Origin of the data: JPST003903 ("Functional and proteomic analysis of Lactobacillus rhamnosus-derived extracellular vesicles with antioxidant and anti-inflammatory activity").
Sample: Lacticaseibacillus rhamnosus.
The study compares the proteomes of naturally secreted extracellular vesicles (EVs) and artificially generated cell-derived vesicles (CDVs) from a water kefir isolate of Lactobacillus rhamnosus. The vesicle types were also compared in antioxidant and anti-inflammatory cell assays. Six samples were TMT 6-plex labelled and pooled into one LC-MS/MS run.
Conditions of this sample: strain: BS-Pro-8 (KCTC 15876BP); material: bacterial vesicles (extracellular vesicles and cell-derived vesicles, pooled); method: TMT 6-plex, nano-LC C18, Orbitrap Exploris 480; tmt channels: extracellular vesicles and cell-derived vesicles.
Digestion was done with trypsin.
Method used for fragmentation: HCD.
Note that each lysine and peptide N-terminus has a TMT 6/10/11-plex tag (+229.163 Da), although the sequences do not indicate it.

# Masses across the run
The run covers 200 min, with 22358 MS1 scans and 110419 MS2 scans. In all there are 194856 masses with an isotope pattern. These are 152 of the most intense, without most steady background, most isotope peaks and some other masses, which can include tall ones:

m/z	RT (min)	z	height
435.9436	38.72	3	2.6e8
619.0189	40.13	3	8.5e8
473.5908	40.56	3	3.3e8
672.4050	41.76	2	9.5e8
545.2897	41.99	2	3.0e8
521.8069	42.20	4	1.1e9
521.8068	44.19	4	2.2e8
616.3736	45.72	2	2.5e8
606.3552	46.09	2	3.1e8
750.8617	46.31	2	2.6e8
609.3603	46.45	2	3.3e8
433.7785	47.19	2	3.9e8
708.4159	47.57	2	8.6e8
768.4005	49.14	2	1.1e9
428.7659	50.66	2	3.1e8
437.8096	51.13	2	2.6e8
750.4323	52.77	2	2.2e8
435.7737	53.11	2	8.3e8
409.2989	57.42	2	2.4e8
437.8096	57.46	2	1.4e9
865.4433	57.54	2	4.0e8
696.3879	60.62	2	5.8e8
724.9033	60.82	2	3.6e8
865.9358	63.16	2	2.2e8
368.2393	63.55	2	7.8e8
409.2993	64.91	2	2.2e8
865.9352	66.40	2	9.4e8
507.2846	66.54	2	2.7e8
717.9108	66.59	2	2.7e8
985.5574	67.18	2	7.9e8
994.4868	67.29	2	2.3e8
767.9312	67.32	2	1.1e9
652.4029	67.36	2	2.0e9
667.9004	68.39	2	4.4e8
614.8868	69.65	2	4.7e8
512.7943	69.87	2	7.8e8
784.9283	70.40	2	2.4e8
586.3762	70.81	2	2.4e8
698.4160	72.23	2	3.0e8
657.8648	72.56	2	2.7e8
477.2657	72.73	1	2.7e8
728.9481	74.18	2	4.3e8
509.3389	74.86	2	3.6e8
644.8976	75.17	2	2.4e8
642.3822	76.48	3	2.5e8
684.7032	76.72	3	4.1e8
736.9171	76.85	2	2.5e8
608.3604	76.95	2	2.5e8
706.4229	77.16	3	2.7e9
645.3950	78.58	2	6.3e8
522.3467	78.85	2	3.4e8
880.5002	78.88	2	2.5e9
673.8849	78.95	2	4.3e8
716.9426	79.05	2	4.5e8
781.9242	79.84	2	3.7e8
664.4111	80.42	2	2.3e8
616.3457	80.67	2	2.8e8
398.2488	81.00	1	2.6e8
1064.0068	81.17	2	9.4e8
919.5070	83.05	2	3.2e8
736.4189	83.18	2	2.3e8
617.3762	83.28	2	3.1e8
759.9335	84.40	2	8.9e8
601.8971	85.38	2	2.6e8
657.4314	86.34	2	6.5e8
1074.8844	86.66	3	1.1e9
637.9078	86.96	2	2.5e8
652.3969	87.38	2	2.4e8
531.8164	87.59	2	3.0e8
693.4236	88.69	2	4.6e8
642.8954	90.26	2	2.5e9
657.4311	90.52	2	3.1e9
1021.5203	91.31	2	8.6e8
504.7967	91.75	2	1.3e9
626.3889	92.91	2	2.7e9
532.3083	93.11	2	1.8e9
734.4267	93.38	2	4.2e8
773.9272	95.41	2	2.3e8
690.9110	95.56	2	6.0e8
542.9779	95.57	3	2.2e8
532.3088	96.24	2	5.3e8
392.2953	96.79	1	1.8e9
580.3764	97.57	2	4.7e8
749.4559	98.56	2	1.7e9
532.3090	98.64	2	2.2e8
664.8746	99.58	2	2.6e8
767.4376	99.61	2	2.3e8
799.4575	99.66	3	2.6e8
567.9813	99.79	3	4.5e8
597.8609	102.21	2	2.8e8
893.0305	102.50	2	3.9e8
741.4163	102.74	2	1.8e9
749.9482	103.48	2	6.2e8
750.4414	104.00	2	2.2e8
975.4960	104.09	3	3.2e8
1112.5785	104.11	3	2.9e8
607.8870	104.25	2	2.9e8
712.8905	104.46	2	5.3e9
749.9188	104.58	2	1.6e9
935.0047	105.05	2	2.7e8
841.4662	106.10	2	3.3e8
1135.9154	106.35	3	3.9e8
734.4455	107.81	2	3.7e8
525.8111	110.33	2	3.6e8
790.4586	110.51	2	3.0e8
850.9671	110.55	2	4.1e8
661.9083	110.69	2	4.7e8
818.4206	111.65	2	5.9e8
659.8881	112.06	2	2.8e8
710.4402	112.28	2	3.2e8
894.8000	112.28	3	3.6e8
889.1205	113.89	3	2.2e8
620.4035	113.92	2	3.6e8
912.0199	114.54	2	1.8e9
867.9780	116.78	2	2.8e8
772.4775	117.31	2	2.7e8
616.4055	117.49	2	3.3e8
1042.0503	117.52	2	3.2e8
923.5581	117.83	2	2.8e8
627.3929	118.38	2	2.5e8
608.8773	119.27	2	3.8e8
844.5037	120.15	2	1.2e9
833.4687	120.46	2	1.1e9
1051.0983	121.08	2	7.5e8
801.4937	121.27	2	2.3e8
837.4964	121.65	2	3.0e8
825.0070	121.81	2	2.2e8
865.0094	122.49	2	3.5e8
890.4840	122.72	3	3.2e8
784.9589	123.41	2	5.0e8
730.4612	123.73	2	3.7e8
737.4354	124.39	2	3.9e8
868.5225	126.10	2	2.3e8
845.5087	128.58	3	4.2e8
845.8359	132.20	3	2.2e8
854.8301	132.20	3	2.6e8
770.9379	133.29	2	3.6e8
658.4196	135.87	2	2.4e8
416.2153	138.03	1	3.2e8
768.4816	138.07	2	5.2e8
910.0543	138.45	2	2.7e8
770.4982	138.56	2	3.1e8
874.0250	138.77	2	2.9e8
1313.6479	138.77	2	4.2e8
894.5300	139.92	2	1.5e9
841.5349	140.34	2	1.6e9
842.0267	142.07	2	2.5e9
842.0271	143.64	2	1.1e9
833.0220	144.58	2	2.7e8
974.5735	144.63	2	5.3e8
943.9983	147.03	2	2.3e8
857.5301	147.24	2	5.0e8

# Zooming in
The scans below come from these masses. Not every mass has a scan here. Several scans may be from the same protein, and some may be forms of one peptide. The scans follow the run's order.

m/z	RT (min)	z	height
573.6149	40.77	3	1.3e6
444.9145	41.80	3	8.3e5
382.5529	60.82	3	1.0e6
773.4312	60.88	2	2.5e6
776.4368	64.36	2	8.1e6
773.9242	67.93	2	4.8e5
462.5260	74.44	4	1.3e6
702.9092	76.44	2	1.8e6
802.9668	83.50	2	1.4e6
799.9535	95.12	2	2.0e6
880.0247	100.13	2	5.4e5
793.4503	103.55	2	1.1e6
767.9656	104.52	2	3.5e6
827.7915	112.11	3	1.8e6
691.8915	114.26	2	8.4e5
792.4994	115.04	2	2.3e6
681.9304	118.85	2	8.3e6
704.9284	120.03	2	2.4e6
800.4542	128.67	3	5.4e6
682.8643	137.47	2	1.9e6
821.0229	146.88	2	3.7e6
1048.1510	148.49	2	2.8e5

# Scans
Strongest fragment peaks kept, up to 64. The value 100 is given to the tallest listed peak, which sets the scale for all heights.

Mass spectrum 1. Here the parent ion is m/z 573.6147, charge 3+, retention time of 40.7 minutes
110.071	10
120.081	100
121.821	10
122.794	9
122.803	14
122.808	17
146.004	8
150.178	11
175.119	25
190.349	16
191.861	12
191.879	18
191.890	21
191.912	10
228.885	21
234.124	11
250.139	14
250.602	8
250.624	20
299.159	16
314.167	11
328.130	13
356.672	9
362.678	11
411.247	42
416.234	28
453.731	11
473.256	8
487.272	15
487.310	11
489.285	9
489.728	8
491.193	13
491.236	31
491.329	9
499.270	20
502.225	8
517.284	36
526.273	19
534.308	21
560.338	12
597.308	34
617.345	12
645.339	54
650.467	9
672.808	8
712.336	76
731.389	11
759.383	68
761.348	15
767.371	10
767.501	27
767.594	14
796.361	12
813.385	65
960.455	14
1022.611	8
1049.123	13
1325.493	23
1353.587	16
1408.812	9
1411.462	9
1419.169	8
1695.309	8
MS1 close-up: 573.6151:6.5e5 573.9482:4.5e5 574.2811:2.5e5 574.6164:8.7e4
Fragment assignments:
175.119: y1 +R
411.247: y3 +HV
526.273: y4 +D
597.308: y5 +A
299.159: y5++
712.336: y6 +D
356.672: y6++
813.385: y7 +T
960.455: y8 +F
416.234: b2 +GE
517.284: b3 +T
645.339: b4 +Q
759.383: b5 +N
796.361: y7-NH3
499.270: b3-H2O
489.285: a3
617.345: a4
731.389: a5
110.071: imm H
120.081: imm F
Candidates:
* GETQNFTDADHVR [99%]
From: Putative gluconeogenesis factor (BWR10_04370, A0AAX0K350)

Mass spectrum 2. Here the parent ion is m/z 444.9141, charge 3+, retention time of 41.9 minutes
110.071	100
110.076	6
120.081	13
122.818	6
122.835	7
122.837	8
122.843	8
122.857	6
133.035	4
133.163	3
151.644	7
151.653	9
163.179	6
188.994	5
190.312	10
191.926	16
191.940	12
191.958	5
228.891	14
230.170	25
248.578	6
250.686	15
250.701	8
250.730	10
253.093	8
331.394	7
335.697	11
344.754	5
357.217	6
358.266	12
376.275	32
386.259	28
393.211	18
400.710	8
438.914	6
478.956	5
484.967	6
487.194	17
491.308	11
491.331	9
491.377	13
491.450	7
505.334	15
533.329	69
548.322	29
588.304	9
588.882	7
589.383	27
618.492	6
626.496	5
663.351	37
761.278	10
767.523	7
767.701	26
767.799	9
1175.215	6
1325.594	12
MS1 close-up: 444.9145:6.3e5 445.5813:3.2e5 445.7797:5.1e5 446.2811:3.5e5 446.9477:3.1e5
Fragment assignments:
376.275: y1 +K
491.308: y2 +D
548.322: y3 +G
663.351: y4 +D
400.710: y5++ +H
386.259: b2 +GV
533.329: b3 +F
335.697: b4++ +H
393.211: b5++ +D
358.266: a2
505.334: a3
438.914: p-H2O+++
253.093: internal HD
110.071: imm H
120.081: imm F
230.170: intact tag
Candidates:
* GVFHDGDK [99%]
From: Putative gluconeogenesis factor (BWR10_04370, A0AAX0K350)

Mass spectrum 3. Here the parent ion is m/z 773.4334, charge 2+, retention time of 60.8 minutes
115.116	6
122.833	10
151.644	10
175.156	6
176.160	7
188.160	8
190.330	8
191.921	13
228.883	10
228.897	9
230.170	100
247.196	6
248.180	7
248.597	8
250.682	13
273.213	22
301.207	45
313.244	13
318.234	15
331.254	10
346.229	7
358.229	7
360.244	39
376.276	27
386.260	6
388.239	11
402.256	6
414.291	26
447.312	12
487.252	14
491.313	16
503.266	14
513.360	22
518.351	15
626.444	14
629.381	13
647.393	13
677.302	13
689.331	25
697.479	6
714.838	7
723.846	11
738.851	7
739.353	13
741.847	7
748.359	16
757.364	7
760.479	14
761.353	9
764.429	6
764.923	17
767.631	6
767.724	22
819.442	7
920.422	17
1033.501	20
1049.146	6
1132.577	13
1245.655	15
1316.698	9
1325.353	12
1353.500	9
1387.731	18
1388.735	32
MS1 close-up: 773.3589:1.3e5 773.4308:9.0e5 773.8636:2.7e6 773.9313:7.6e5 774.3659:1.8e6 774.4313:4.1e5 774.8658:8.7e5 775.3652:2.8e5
Fragment assignments:
920.422: y9
1033.501: y10 +I
1132.577: y11 +V
1245.655: y12 +L
301.207: b1 +A
414.291: b2 +L
513.360: b3 +V
626.444: b4 +I
697.479: b5 +A
273.213: a1
764.429: p-H2O++
764.923: p-NH3++
230.170: intact tag
Candidates:
* ALVIANSGSNNTR [90%]
From: 4-hydroxy-tetrahydrodipicolinate synthase (dapA, A0AAP8IZZ6)

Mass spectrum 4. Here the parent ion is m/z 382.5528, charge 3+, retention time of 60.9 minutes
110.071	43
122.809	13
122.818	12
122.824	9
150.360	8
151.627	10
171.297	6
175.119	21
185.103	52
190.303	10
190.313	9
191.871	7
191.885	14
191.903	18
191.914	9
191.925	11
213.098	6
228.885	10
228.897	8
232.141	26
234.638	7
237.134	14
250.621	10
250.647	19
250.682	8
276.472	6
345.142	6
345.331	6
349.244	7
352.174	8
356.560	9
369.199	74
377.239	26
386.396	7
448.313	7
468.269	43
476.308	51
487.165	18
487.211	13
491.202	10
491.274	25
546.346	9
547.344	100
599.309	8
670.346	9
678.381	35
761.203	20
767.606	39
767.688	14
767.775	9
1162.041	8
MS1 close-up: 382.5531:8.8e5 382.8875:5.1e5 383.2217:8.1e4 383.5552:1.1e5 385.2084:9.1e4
Fragment assignments:
175.119: y1 +R
232.141: y2 +G
369.199: y3 +H
185.103: y3++
468.269: y4 +V
234.638: y4++
599.309: y5 +M
670.346: y6 +A
377.239: b1 +F
476.308: b2 +V
547.344: b3 +A
678.381: b4 +M
352.174: y3-NH3
349.244: a1
448.313: a2
237.134: internal VH
110.071: imm H
Candidates:
* FVAMVHGR [99%]
From: 4-hydroxy-tetrahydrodipicolinate synthase (dapA, A0AAP8IZZ6)

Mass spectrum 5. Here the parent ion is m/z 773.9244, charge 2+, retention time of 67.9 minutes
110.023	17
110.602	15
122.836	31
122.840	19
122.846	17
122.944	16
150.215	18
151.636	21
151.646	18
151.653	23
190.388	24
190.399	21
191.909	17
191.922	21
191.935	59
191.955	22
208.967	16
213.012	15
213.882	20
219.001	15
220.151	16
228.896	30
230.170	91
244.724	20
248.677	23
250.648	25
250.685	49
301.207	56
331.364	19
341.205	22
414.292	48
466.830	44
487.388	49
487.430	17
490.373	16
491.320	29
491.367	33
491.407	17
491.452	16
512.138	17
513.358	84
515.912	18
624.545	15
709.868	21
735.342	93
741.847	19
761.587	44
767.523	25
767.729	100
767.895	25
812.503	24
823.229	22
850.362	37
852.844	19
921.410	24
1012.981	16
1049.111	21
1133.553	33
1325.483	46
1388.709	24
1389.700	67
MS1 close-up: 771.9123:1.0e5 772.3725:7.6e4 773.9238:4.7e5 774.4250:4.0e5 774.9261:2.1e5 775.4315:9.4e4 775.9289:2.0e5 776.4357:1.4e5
Compared with scan 3, the neutral mass is about 0.98 Da heavier. The peaks in common include scan 3's b1, b2 and b3. Moved by the same mass: scan 3's y9 to 921.410, y11 to 1133.553.
Fragment assignments:
735.342: y7
850.362: y8 +N[+0.9840]
921.410: y9 +A
1133.553: y11 +VI
301.207: b1 +A
414.292: b2 +L
513.358: b3 +V
812.503: b6 +IAN[+0.9840]
230.170: intact tag
Candidates:
* ALVIAN[+0.9840]SGSNNTR [99%]
From: 4-hydroxy-tetrahydrodipicolinate synthase (dapA, A0AAP8IZZ6)

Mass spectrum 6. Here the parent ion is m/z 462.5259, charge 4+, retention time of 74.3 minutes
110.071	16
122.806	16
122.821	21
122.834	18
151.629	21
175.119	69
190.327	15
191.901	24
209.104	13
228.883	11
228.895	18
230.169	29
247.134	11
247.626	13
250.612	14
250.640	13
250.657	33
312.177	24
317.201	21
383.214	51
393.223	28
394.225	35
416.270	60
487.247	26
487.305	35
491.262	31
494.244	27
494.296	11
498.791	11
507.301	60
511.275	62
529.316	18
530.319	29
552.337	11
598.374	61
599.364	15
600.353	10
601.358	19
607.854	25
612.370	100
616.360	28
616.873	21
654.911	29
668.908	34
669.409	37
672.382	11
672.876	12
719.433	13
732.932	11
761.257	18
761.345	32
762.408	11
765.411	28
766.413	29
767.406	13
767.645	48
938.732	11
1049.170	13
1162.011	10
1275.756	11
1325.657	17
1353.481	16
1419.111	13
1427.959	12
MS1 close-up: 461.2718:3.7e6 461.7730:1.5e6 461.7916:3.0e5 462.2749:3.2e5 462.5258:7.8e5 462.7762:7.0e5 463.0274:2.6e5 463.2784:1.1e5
Fragment assignments:
175.119: y1 +R
312.177: y2 +H
383.214: y3 +A
511.275: y4 +Q
552.337: y9++
317.201: b1 +S
416.270: b2 +V
487.305: b3 +A
616.360: b4 +E
507.301: b7++ +QIR
612.370: b9++ +PI
668.908: b10++ +L
732.932: b11++ +Q
494.244: y4-NH3
247.626: y4-NH3++
607.854: y10-NH3++
672.382: y11-NH3++
498.791: b7-NH3++
209.104: internal AH
110.071: imm H
230.169: intact tag
669.409: b10++ isotope
Candidates:
* SVAEQIRPILQAHR [99%]
From: Glycerol-3-phosphate dehydrogenase [NAD(P)+] (gpsA, A0AAP8J240)

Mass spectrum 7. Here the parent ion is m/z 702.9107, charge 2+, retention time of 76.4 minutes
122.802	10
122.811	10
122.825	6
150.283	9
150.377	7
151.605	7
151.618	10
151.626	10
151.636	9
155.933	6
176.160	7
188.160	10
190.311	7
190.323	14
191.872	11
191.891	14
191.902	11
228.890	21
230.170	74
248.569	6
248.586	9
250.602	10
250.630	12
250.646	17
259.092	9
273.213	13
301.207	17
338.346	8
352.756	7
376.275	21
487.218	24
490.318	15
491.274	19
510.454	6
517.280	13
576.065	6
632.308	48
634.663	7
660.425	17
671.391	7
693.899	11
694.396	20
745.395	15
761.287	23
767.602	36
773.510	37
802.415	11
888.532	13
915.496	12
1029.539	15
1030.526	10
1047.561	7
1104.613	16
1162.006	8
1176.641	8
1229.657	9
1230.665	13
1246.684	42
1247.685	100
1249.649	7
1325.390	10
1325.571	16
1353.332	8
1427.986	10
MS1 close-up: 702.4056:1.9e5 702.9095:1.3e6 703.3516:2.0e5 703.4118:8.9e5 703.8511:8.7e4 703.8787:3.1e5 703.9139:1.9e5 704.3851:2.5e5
Fragment assignments:
376.275: y1 +K
490.318: y2 +N
660.425: y4 +GL
773.510: y5 +L
888.532: y6 +D
1104.613: y8 +SE
301.207: b1 +A
517.280: b3 +SE
632.308: b4 +D
745.395: b5 +L
802.415: b6 +G
915.496: b7 +L
1029.539: b8 +N
273.213: a1
693.899: p-H2O++
694.396: p-NH3++
230.170: intact tag
Candidates:
* ASEDLGLNK [99%]
From: Serine/threonine transporter SstT (sstT, A0AAC9Q440)

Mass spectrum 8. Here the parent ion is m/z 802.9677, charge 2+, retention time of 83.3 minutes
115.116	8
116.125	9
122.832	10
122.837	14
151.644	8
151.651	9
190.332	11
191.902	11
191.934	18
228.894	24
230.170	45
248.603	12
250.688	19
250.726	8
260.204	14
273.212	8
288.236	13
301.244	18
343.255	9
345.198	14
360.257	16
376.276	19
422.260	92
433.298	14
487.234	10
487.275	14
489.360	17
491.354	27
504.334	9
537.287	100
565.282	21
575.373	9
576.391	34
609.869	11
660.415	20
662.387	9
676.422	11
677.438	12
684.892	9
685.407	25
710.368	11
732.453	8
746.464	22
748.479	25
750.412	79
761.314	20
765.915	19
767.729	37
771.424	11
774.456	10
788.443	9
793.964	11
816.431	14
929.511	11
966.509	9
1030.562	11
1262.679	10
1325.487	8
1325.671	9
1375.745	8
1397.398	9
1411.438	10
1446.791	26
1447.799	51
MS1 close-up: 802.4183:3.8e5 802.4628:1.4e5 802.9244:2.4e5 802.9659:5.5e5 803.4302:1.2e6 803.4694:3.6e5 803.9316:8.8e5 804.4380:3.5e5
Fragment assignments:
376.276: y1 +K
433.298: y2 +G
504.334: y3 +A
575.373: y4 +A
676.422: y5 +T
1262.679: y11
343.255: b1 +L
816.431: b6
929.511: b7 +I
1030.562: b8 +T
793.964: p-H2O++
230.170: intact tag
Candidates:
* LSGEAEITAAGK [90%]
From: Putative gluconeogenesis factor (BWR10_04370, A0AAX0K350)

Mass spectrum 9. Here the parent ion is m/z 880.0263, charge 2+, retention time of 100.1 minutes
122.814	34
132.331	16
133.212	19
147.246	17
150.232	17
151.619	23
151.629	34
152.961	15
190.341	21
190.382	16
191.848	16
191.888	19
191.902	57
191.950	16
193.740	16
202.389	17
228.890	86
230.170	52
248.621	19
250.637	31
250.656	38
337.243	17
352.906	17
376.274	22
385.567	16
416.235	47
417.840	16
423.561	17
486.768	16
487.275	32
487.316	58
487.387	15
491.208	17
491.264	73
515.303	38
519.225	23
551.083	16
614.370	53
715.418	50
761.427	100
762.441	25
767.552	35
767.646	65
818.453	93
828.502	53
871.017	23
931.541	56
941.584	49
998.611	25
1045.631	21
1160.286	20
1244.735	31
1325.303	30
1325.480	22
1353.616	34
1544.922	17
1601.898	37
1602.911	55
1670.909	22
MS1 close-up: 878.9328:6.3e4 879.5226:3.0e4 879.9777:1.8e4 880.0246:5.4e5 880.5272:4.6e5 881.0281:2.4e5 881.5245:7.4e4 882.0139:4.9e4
Fragment assignments:
376.274: y1 +K
761.427: y6
818.453: y7 +G
931.541: y8 +I
1244.735: y11 +VTI
416.235: b2 +GE
515.303: b3 +V
614.370: b4 +V
715.418: b5 +T
828.502: b6 +I
941.584: b7 +I
998.611: b8 +G
487.316: a3
871.017: p-H2O++
230.170: intact tag
Candidates:
* GEVVTIIGPSGSGK [99%]
From: Amino acid ABC transporter ATP-binding protein (BWR10_09610, A0AAX0K290)

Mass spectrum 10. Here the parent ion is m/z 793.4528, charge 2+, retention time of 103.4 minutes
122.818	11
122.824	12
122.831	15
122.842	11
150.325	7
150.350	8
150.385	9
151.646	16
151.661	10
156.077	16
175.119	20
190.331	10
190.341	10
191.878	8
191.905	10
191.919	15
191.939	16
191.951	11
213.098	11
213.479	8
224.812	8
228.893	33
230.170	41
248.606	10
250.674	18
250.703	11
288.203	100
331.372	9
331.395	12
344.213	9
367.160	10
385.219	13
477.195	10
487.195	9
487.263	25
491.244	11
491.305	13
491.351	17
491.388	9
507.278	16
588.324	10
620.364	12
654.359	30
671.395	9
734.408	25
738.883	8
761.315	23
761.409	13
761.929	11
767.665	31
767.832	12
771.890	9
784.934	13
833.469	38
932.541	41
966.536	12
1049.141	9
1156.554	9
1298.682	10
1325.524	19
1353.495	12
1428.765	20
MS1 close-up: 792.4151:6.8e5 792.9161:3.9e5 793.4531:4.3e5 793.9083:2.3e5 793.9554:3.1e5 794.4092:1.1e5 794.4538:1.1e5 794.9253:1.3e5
Fragment assignments:
175.119: y1 +R
288.203: y2 +I
654.359: y6
966.536: y9 +NVV
344.213: b1 +N
507.278: b2 +Y
620.364: b3 +I
734.408: b4 +N
833.469: b5 +V
932.541: b6 +V
1298.682: b10
385.219: y3-H2O
784.934: p-NH3++
367.160: internal PPGD
230.170: intact tag
Candidates:
* NYINVVPPGDIR [99%]
From: Putative gluconeogenesis factor (BWR10_04370, A0AAX0K350)

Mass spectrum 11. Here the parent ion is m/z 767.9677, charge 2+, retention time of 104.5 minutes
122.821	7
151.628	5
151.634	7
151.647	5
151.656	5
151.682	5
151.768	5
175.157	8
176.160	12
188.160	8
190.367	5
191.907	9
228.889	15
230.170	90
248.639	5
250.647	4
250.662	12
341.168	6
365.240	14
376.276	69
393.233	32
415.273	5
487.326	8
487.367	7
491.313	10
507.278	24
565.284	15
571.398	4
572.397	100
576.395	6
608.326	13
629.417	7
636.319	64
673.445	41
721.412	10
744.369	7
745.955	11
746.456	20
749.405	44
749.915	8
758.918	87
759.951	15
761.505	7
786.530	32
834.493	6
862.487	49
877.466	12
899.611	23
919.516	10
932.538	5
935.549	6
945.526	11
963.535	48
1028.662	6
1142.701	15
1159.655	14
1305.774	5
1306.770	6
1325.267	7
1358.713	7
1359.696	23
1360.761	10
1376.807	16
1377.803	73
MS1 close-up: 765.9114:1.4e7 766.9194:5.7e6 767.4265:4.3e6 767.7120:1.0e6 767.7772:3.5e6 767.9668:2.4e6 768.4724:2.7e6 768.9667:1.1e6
Fragment assignments:
376.276: y1 +K
572.397: y3 +PV
673.445: y4 +T
786.530: y5 +L
899.611: y6 +I
1028.662: y7 +E
1142.701: y8 +N
393.233: b1 +Y
507.278: b2 +N
636.319: b3 +E
749.405: b4 +I
862.487: b5 +L
963.535: b6 +T
1159.655: b8 +PV
945.526: b6-H2O
365.240: a1
608.326: a3
721.412: a4
834.493: a5
230.170: intact tag
Candidates:
* YNEILTPVK [99%]
From: Putative gluconeogenesis factor (BWR10_04370, A0AAX0K350)

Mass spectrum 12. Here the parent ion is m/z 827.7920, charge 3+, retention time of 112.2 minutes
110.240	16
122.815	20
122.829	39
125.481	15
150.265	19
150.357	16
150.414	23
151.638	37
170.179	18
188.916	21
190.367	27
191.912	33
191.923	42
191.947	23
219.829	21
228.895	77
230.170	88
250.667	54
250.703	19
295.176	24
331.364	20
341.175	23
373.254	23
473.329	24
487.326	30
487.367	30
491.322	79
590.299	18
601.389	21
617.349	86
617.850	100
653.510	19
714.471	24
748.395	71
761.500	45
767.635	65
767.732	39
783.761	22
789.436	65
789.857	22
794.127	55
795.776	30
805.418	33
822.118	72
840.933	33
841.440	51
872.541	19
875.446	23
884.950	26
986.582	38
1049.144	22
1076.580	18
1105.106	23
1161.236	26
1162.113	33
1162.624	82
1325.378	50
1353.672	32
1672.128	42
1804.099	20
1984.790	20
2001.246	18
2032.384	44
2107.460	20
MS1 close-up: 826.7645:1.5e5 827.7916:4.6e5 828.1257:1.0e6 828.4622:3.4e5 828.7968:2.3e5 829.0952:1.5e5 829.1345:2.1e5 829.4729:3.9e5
Fragment assignments:
473.329: y2 +KP
601.389: y3 +Q
714.471: y4 +L
872.541: y6 +AS
986.582: y7 +N
373.254: b3++ +TGK
617.349: b7++
748.395: b9++ +FD
805.418: b10++ +N
840.933: b11++ +A
875.446: b12-H2O++
822.118: p-NH3+++
230.170: intact tag
617.850: b7++ isotope
841.440: b11++ isotope
Candidates:
* TGKPEFDFDNASLQKP [99%]
From: Glycerol-3-phosphate dehydrogenase [NAD(P)+] (gpsA, A0AAP8J240)

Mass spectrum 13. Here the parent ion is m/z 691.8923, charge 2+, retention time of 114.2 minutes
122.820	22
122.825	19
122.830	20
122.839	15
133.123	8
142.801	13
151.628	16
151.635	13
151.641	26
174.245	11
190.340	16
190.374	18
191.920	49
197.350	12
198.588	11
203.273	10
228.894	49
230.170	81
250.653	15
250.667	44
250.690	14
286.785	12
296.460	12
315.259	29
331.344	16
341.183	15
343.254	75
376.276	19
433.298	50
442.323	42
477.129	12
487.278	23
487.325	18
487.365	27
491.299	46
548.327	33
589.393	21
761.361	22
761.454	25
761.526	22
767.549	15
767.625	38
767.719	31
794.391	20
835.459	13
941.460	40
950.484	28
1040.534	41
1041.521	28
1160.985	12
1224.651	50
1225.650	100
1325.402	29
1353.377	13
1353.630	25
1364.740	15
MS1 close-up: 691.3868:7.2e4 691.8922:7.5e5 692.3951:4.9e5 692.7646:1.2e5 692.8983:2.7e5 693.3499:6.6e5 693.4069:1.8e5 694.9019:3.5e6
Fragment assignments:
376.276: y1 +K
433.298: y2 +G
548.327: y3 +D
794.391: y5 +MD
941.460: y6 +F
1040.534: y7 +V
343.254: b1 +I
442.323: b2 +V
589.393: b3 +F
835.459: b5 +MD
950.484: b6 +D
315.259: a1
230.170: intact tag
Candidates:
* IVFMDDGK [99%]
From: Amino acid ABC transporter ATP-binding protein (BWR10_09610, A0AAX0K290)

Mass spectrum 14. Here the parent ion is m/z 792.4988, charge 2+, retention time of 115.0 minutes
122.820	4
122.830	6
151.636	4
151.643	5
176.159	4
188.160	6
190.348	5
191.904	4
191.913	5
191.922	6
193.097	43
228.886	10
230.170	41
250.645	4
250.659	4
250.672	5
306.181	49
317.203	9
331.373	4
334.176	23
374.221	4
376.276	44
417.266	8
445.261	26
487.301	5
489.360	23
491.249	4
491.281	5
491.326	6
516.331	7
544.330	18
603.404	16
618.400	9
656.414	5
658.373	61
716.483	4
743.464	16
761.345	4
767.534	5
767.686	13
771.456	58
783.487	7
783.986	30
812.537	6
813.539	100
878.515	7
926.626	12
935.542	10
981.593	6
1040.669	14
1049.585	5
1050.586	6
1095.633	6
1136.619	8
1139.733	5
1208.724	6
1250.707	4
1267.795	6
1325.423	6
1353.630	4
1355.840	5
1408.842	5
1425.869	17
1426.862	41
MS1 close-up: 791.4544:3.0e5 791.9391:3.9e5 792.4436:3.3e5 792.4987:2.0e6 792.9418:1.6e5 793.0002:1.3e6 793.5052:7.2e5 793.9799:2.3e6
Fragment assignments:
376.276: y1 +K
489.360: y2 +L
603.404: y3 +N
716.483: y4 +I
813.539: y5 +P
926.626: y6 +I
1040.669: y7 +N
1139.733: y8 +V
1267.795: y10 +GA
317.203: b1 +S
374.221: b2 +G
445.261: b3 +A
544.330: b4 +V
658.373: b5 +N
771.456: b6 +I
981.593: b8 +PI
1095.633: b9 +N
1208.724: b10 +L
417.266: a3
516.331: a4
743.464: a6
783.487: p-H2O++
783.986: p-NH3++
230.170: intact tag
Candidates:
* SGAVNIPINLK [99%]
From: Serine/threonine transporter SstT (sstT, A0AAC9Q440)

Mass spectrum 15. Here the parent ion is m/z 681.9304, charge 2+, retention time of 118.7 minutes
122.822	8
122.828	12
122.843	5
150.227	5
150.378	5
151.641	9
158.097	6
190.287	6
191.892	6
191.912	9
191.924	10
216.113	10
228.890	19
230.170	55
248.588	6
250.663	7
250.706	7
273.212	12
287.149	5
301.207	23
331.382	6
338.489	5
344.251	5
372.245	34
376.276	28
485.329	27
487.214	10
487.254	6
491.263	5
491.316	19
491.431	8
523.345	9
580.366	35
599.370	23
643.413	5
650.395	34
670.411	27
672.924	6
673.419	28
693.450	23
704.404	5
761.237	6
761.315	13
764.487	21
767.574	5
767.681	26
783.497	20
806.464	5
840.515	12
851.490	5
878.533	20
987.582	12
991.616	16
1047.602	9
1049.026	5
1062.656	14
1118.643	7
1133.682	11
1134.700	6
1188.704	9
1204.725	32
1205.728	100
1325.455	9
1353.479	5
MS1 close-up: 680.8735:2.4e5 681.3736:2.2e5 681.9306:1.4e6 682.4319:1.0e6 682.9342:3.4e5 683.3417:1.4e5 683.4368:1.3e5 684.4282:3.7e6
Fragment assignments:
376.276: y1 +K
523.345: y2 +F
580.366: y3 +G
693.450: y4 +L
764.487: y5 +A
878.533: y6 +N
991.616: y7 +L
1062.656: y8 +A
301.207: b1 +A
372.245: b2 +A
485.329: b3 +L
599.370: b4 +N
670.411: b5 +A
783.497: b6 +L
840.515: b7 +G
987.582: b8 +F
273.212: a1
344.251: a2
672.924: p-H2O++
673.419: p-NH3++
230.170: intact tag
Candidates:
* AALNALGFK [99%]
From: 4-hydroxy-tetrahydrodipicolinate synthase (dapA, A0AAP8IZZ6)

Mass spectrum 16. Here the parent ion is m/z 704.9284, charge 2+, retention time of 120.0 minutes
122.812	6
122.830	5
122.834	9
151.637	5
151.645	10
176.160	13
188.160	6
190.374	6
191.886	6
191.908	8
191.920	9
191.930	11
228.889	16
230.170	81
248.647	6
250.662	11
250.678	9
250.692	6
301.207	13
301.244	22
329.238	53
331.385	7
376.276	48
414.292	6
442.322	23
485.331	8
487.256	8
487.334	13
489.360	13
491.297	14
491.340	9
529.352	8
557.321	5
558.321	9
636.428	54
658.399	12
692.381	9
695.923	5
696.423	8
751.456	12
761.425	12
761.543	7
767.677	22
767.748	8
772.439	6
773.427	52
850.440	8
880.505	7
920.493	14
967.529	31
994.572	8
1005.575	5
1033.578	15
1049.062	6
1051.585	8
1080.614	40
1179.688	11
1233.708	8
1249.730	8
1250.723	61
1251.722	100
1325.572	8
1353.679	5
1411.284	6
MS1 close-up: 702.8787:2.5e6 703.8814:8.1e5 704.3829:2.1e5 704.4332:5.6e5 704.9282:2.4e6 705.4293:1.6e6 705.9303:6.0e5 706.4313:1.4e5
Fragment assignments:
376.276: y1 +K
489.360: y2 +L
636.428: y3 +F
751.456: y4 +D
880.505: y5 +E
967.529: y6 +S
1080.614: y7 +I
329.238: b1 +V
442.322: b2 +I
529.352: b3 +S
658.399: b4 +E
773.427: b5 +D
920.493: b6 +F
1033.578: b7 +L
301.244: a1
1005.575: a7
695.923: p-H2O++
230.170: intact tag
696.423: p-H2O++ isotope
Candidates:
* VISEDFLK [99%]
From: Putative gluconeogenesis factor (BWR10_04370, A0AAX0K350)

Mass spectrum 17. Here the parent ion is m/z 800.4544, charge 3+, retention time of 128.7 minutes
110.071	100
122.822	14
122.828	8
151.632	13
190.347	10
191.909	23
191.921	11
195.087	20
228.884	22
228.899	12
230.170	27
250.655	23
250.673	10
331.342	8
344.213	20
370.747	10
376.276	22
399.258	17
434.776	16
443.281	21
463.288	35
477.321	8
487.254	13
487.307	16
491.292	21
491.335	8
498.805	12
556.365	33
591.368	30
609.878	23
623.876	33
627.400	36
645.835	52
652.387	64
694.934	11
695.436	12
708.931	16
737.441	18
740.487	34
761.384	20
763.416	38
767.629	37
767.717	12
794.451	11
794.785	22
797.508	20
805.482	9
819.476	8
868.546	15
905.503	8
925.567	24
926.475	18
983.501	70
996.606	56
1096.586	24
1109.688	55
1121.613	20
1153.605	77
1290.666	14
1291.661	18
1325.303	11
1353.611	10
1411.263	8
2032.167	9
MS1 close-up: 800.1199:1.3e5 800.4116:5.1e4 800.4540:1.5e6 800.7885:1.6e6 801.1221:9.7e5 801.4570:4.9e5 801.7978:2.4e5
Fragment assignments:
376.276: y1 +K
477.321: y2 +T
591.368: y3 +N
763.416: y5 +GD
926.475: y6 +Y
983.501: y7 +G
1096.586: y8 +L
1153.605: y9 +G
1290.666: y10 +H
645.835: y10++
344.213: b1 +N
443.281: b2 +V
556.365: b3 +I
627.400: b4 +A
740.487: b5 +I
797.508: b6 +G
868.546: b7 +A
925.567: b8 +G
996.606: b9 +A
1109.688: b10 +L
623.876: b11++ +H
652.387: b12++ +G
708.931: b13++ +L
737.441: b14++ +G
794.451: p-H2O+++
794.785: p-NH3+++
195.087: internal HG
110.071: imm H
230.170: intact tag
1291.661: y10 isotope
Candidates:
* NVIAIGAGALHGLGYGDNTK [99%]
From: Glycerol-3-phosphate dehydrogenase [NAD(P)+] (gpsA, A0AAP8J240)

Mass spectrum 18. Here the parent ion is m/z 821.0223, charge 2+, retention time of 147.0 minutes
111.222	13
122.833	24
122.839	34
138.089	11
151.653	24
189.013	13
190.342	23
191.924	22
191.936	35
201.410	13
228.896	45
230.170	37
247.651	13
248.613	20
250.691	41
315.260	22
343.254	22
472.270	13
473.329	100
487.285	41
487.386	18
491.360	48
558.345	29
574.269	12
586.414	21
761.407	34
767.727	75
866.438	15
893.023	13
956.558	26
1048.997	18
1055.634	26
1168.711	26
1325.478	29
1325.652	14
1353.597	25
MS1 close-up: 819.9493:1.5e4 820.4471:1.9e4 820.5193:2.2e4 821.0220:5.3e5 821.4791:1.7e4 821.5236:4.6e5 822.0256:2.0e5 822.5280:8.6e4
Fragment assignments:
473.329: y2 +PK
586.414: y3 +L
343.254: b1 +I
558.345: b3 +SQ
956.558: b7
1055.634: b8 +V
1168.711: b9 +L
315.260: a1
230.170: intact tag
Candidates:
* ISQVLADVLPK [70%]
From: Glycerol-3-phosphate dehydrogenase [NAD(P)+] (gpsA, A0AAP8J240), if the peptide is right

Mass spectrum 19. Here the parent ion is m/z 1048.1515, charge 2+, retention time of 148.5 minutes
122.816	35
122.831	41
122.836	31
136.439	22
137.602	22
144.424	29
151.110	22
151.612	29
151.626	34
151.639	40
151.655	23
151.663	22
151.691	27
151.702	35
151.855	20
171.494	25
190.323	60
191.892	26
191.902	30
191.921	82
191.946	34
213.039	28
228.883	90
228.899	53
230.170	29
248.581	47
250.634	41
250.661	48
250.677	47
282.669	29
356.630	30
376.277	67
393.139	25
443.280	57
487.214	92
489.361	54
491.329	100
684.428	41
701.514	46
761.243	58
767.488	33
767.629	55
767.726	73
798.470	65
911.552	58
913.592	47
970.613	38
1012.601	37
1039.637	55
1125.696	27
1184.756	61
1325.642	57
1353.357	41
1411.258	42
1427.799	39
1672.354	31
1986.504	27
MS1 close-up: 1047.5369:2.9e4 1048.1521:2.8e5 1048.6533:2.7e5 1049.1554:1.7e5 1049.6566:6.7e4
Fragment assignments:
376.277: y1 +K
489.361: y2 +L
701.514: y4 +LV
913.592: y6 +PD
970.613: y7 +G
1184.756: y9 +TL
443.280: b2 +NV
684.428: b4 +LQ
798.470: b5 +N
911.552: b6 +I
1012.601: b7 +T
1125.696: b8 +L
1039.637: p-NH3++
230.170: intact tag
Candidates:
* NVLQNITLGPDLVLK [99%]
From: Amino acid ABC transporter ATP-binding protein (BWR10_09610, A0AAX0K290)

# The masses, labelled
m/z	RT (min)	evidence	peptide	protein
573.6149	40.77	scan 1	GETQNFTDADHVR	Putative gluconeogenesis factor (A0AAX0K350)
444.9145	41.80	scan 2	GVFHDGDK	Putative gluconeogenesis factor (A0AAX0K350)
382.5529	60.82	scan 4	FVAMVHGR	dapA
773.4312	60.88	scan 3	ALVIANSGSNNTR	dapA
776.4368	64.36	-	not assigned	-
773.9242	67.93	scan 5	ALVIAN[+0.9840]SGSNNTR	dapA
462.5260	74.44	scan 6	SVAEQIRPILQAHR	gpsA
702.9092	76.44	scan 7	ASEDLGLNK	sstT
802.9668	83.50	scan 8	LSGEAEITAAGK	Putative gluconeogenesis factor (A0AAX0K350)
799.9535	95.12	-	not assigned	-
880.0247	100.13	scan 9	GEVVTIIGPSGSGK	Amino acid ABC transporter ATP-binding protein (A0AAX0K290)
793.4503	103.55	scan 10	NYINVVPPGDIR	Putative gluconeogenesis factor (A0AAX0K350)
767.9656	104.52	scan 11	YNEILTPVK	Putative gluconeogenesis factor (A0AAX0K350)
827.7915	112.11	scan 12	TGKPEFDFDNASLQKP	gpsA
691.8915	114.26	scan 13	IVFMDDGK	Amino acid ABC transporter ATP-binding protein (A0AAX0K290)
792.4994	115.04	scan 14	SGAVNIPINLK	sstT
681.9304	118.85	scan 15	AALNALGFK	dapA
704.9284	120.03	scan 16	VISEDFLK	Putative gluconeogenesis factor (A0AAX0K350)
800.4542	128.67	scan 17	NVIAIGAGALHGLGYGDNTK	gpsA
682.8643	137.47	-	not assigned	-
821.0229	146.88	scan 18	ISQVLADVLPK (uncertain)	gpsA, if the peptide is right
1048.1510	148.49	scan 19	NVLQNITLGPDLVLK	Amino acid ABC transporter ATP-binding protein (A0AAX0K290)

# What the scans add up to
- Scans 1, 2, 8, 10, 11 and 16: 6 peptides of Putative gluconeogenesis factor (BWR10_04370, A0AAX0K350). These scans cover residues 59-70, 155-166, 241-253, 284-292, 305-312 and 317-324 of its 342 residues.
- Scans 3, 4, 5 and 15: 3 peptides of 4-hydroxy-tetrahydrodipicolinate synthase (dapA, A0AAP8IZZ6). These scans cover residues 64-84 and 256-264 of its 301 residues.
- Scans 6, 12 and 17: 3 peptides of Glycerol-3-phosphate dehydrogenase [NAD(P)+] (gpsA, A0AAP8J240). These scans cover residues 88-101, 201-220 and 336-351 of its 351 residues. Scan 18 may belong here too.
- Scans 7 and 14: 2 peptides of Serine/threonine transporter SstT (sstT, A0AAC9Q440). These scans cover residues 258-277 of its 428 residues.
- Scans 9, 13 and 19: 3 peptides of Amino acid ABC transporter ATP-binding protein (BWR10_09610, A0AAX0K290). These scans cover residues 29-42, 95-109 and 208-215 of its 245 residues.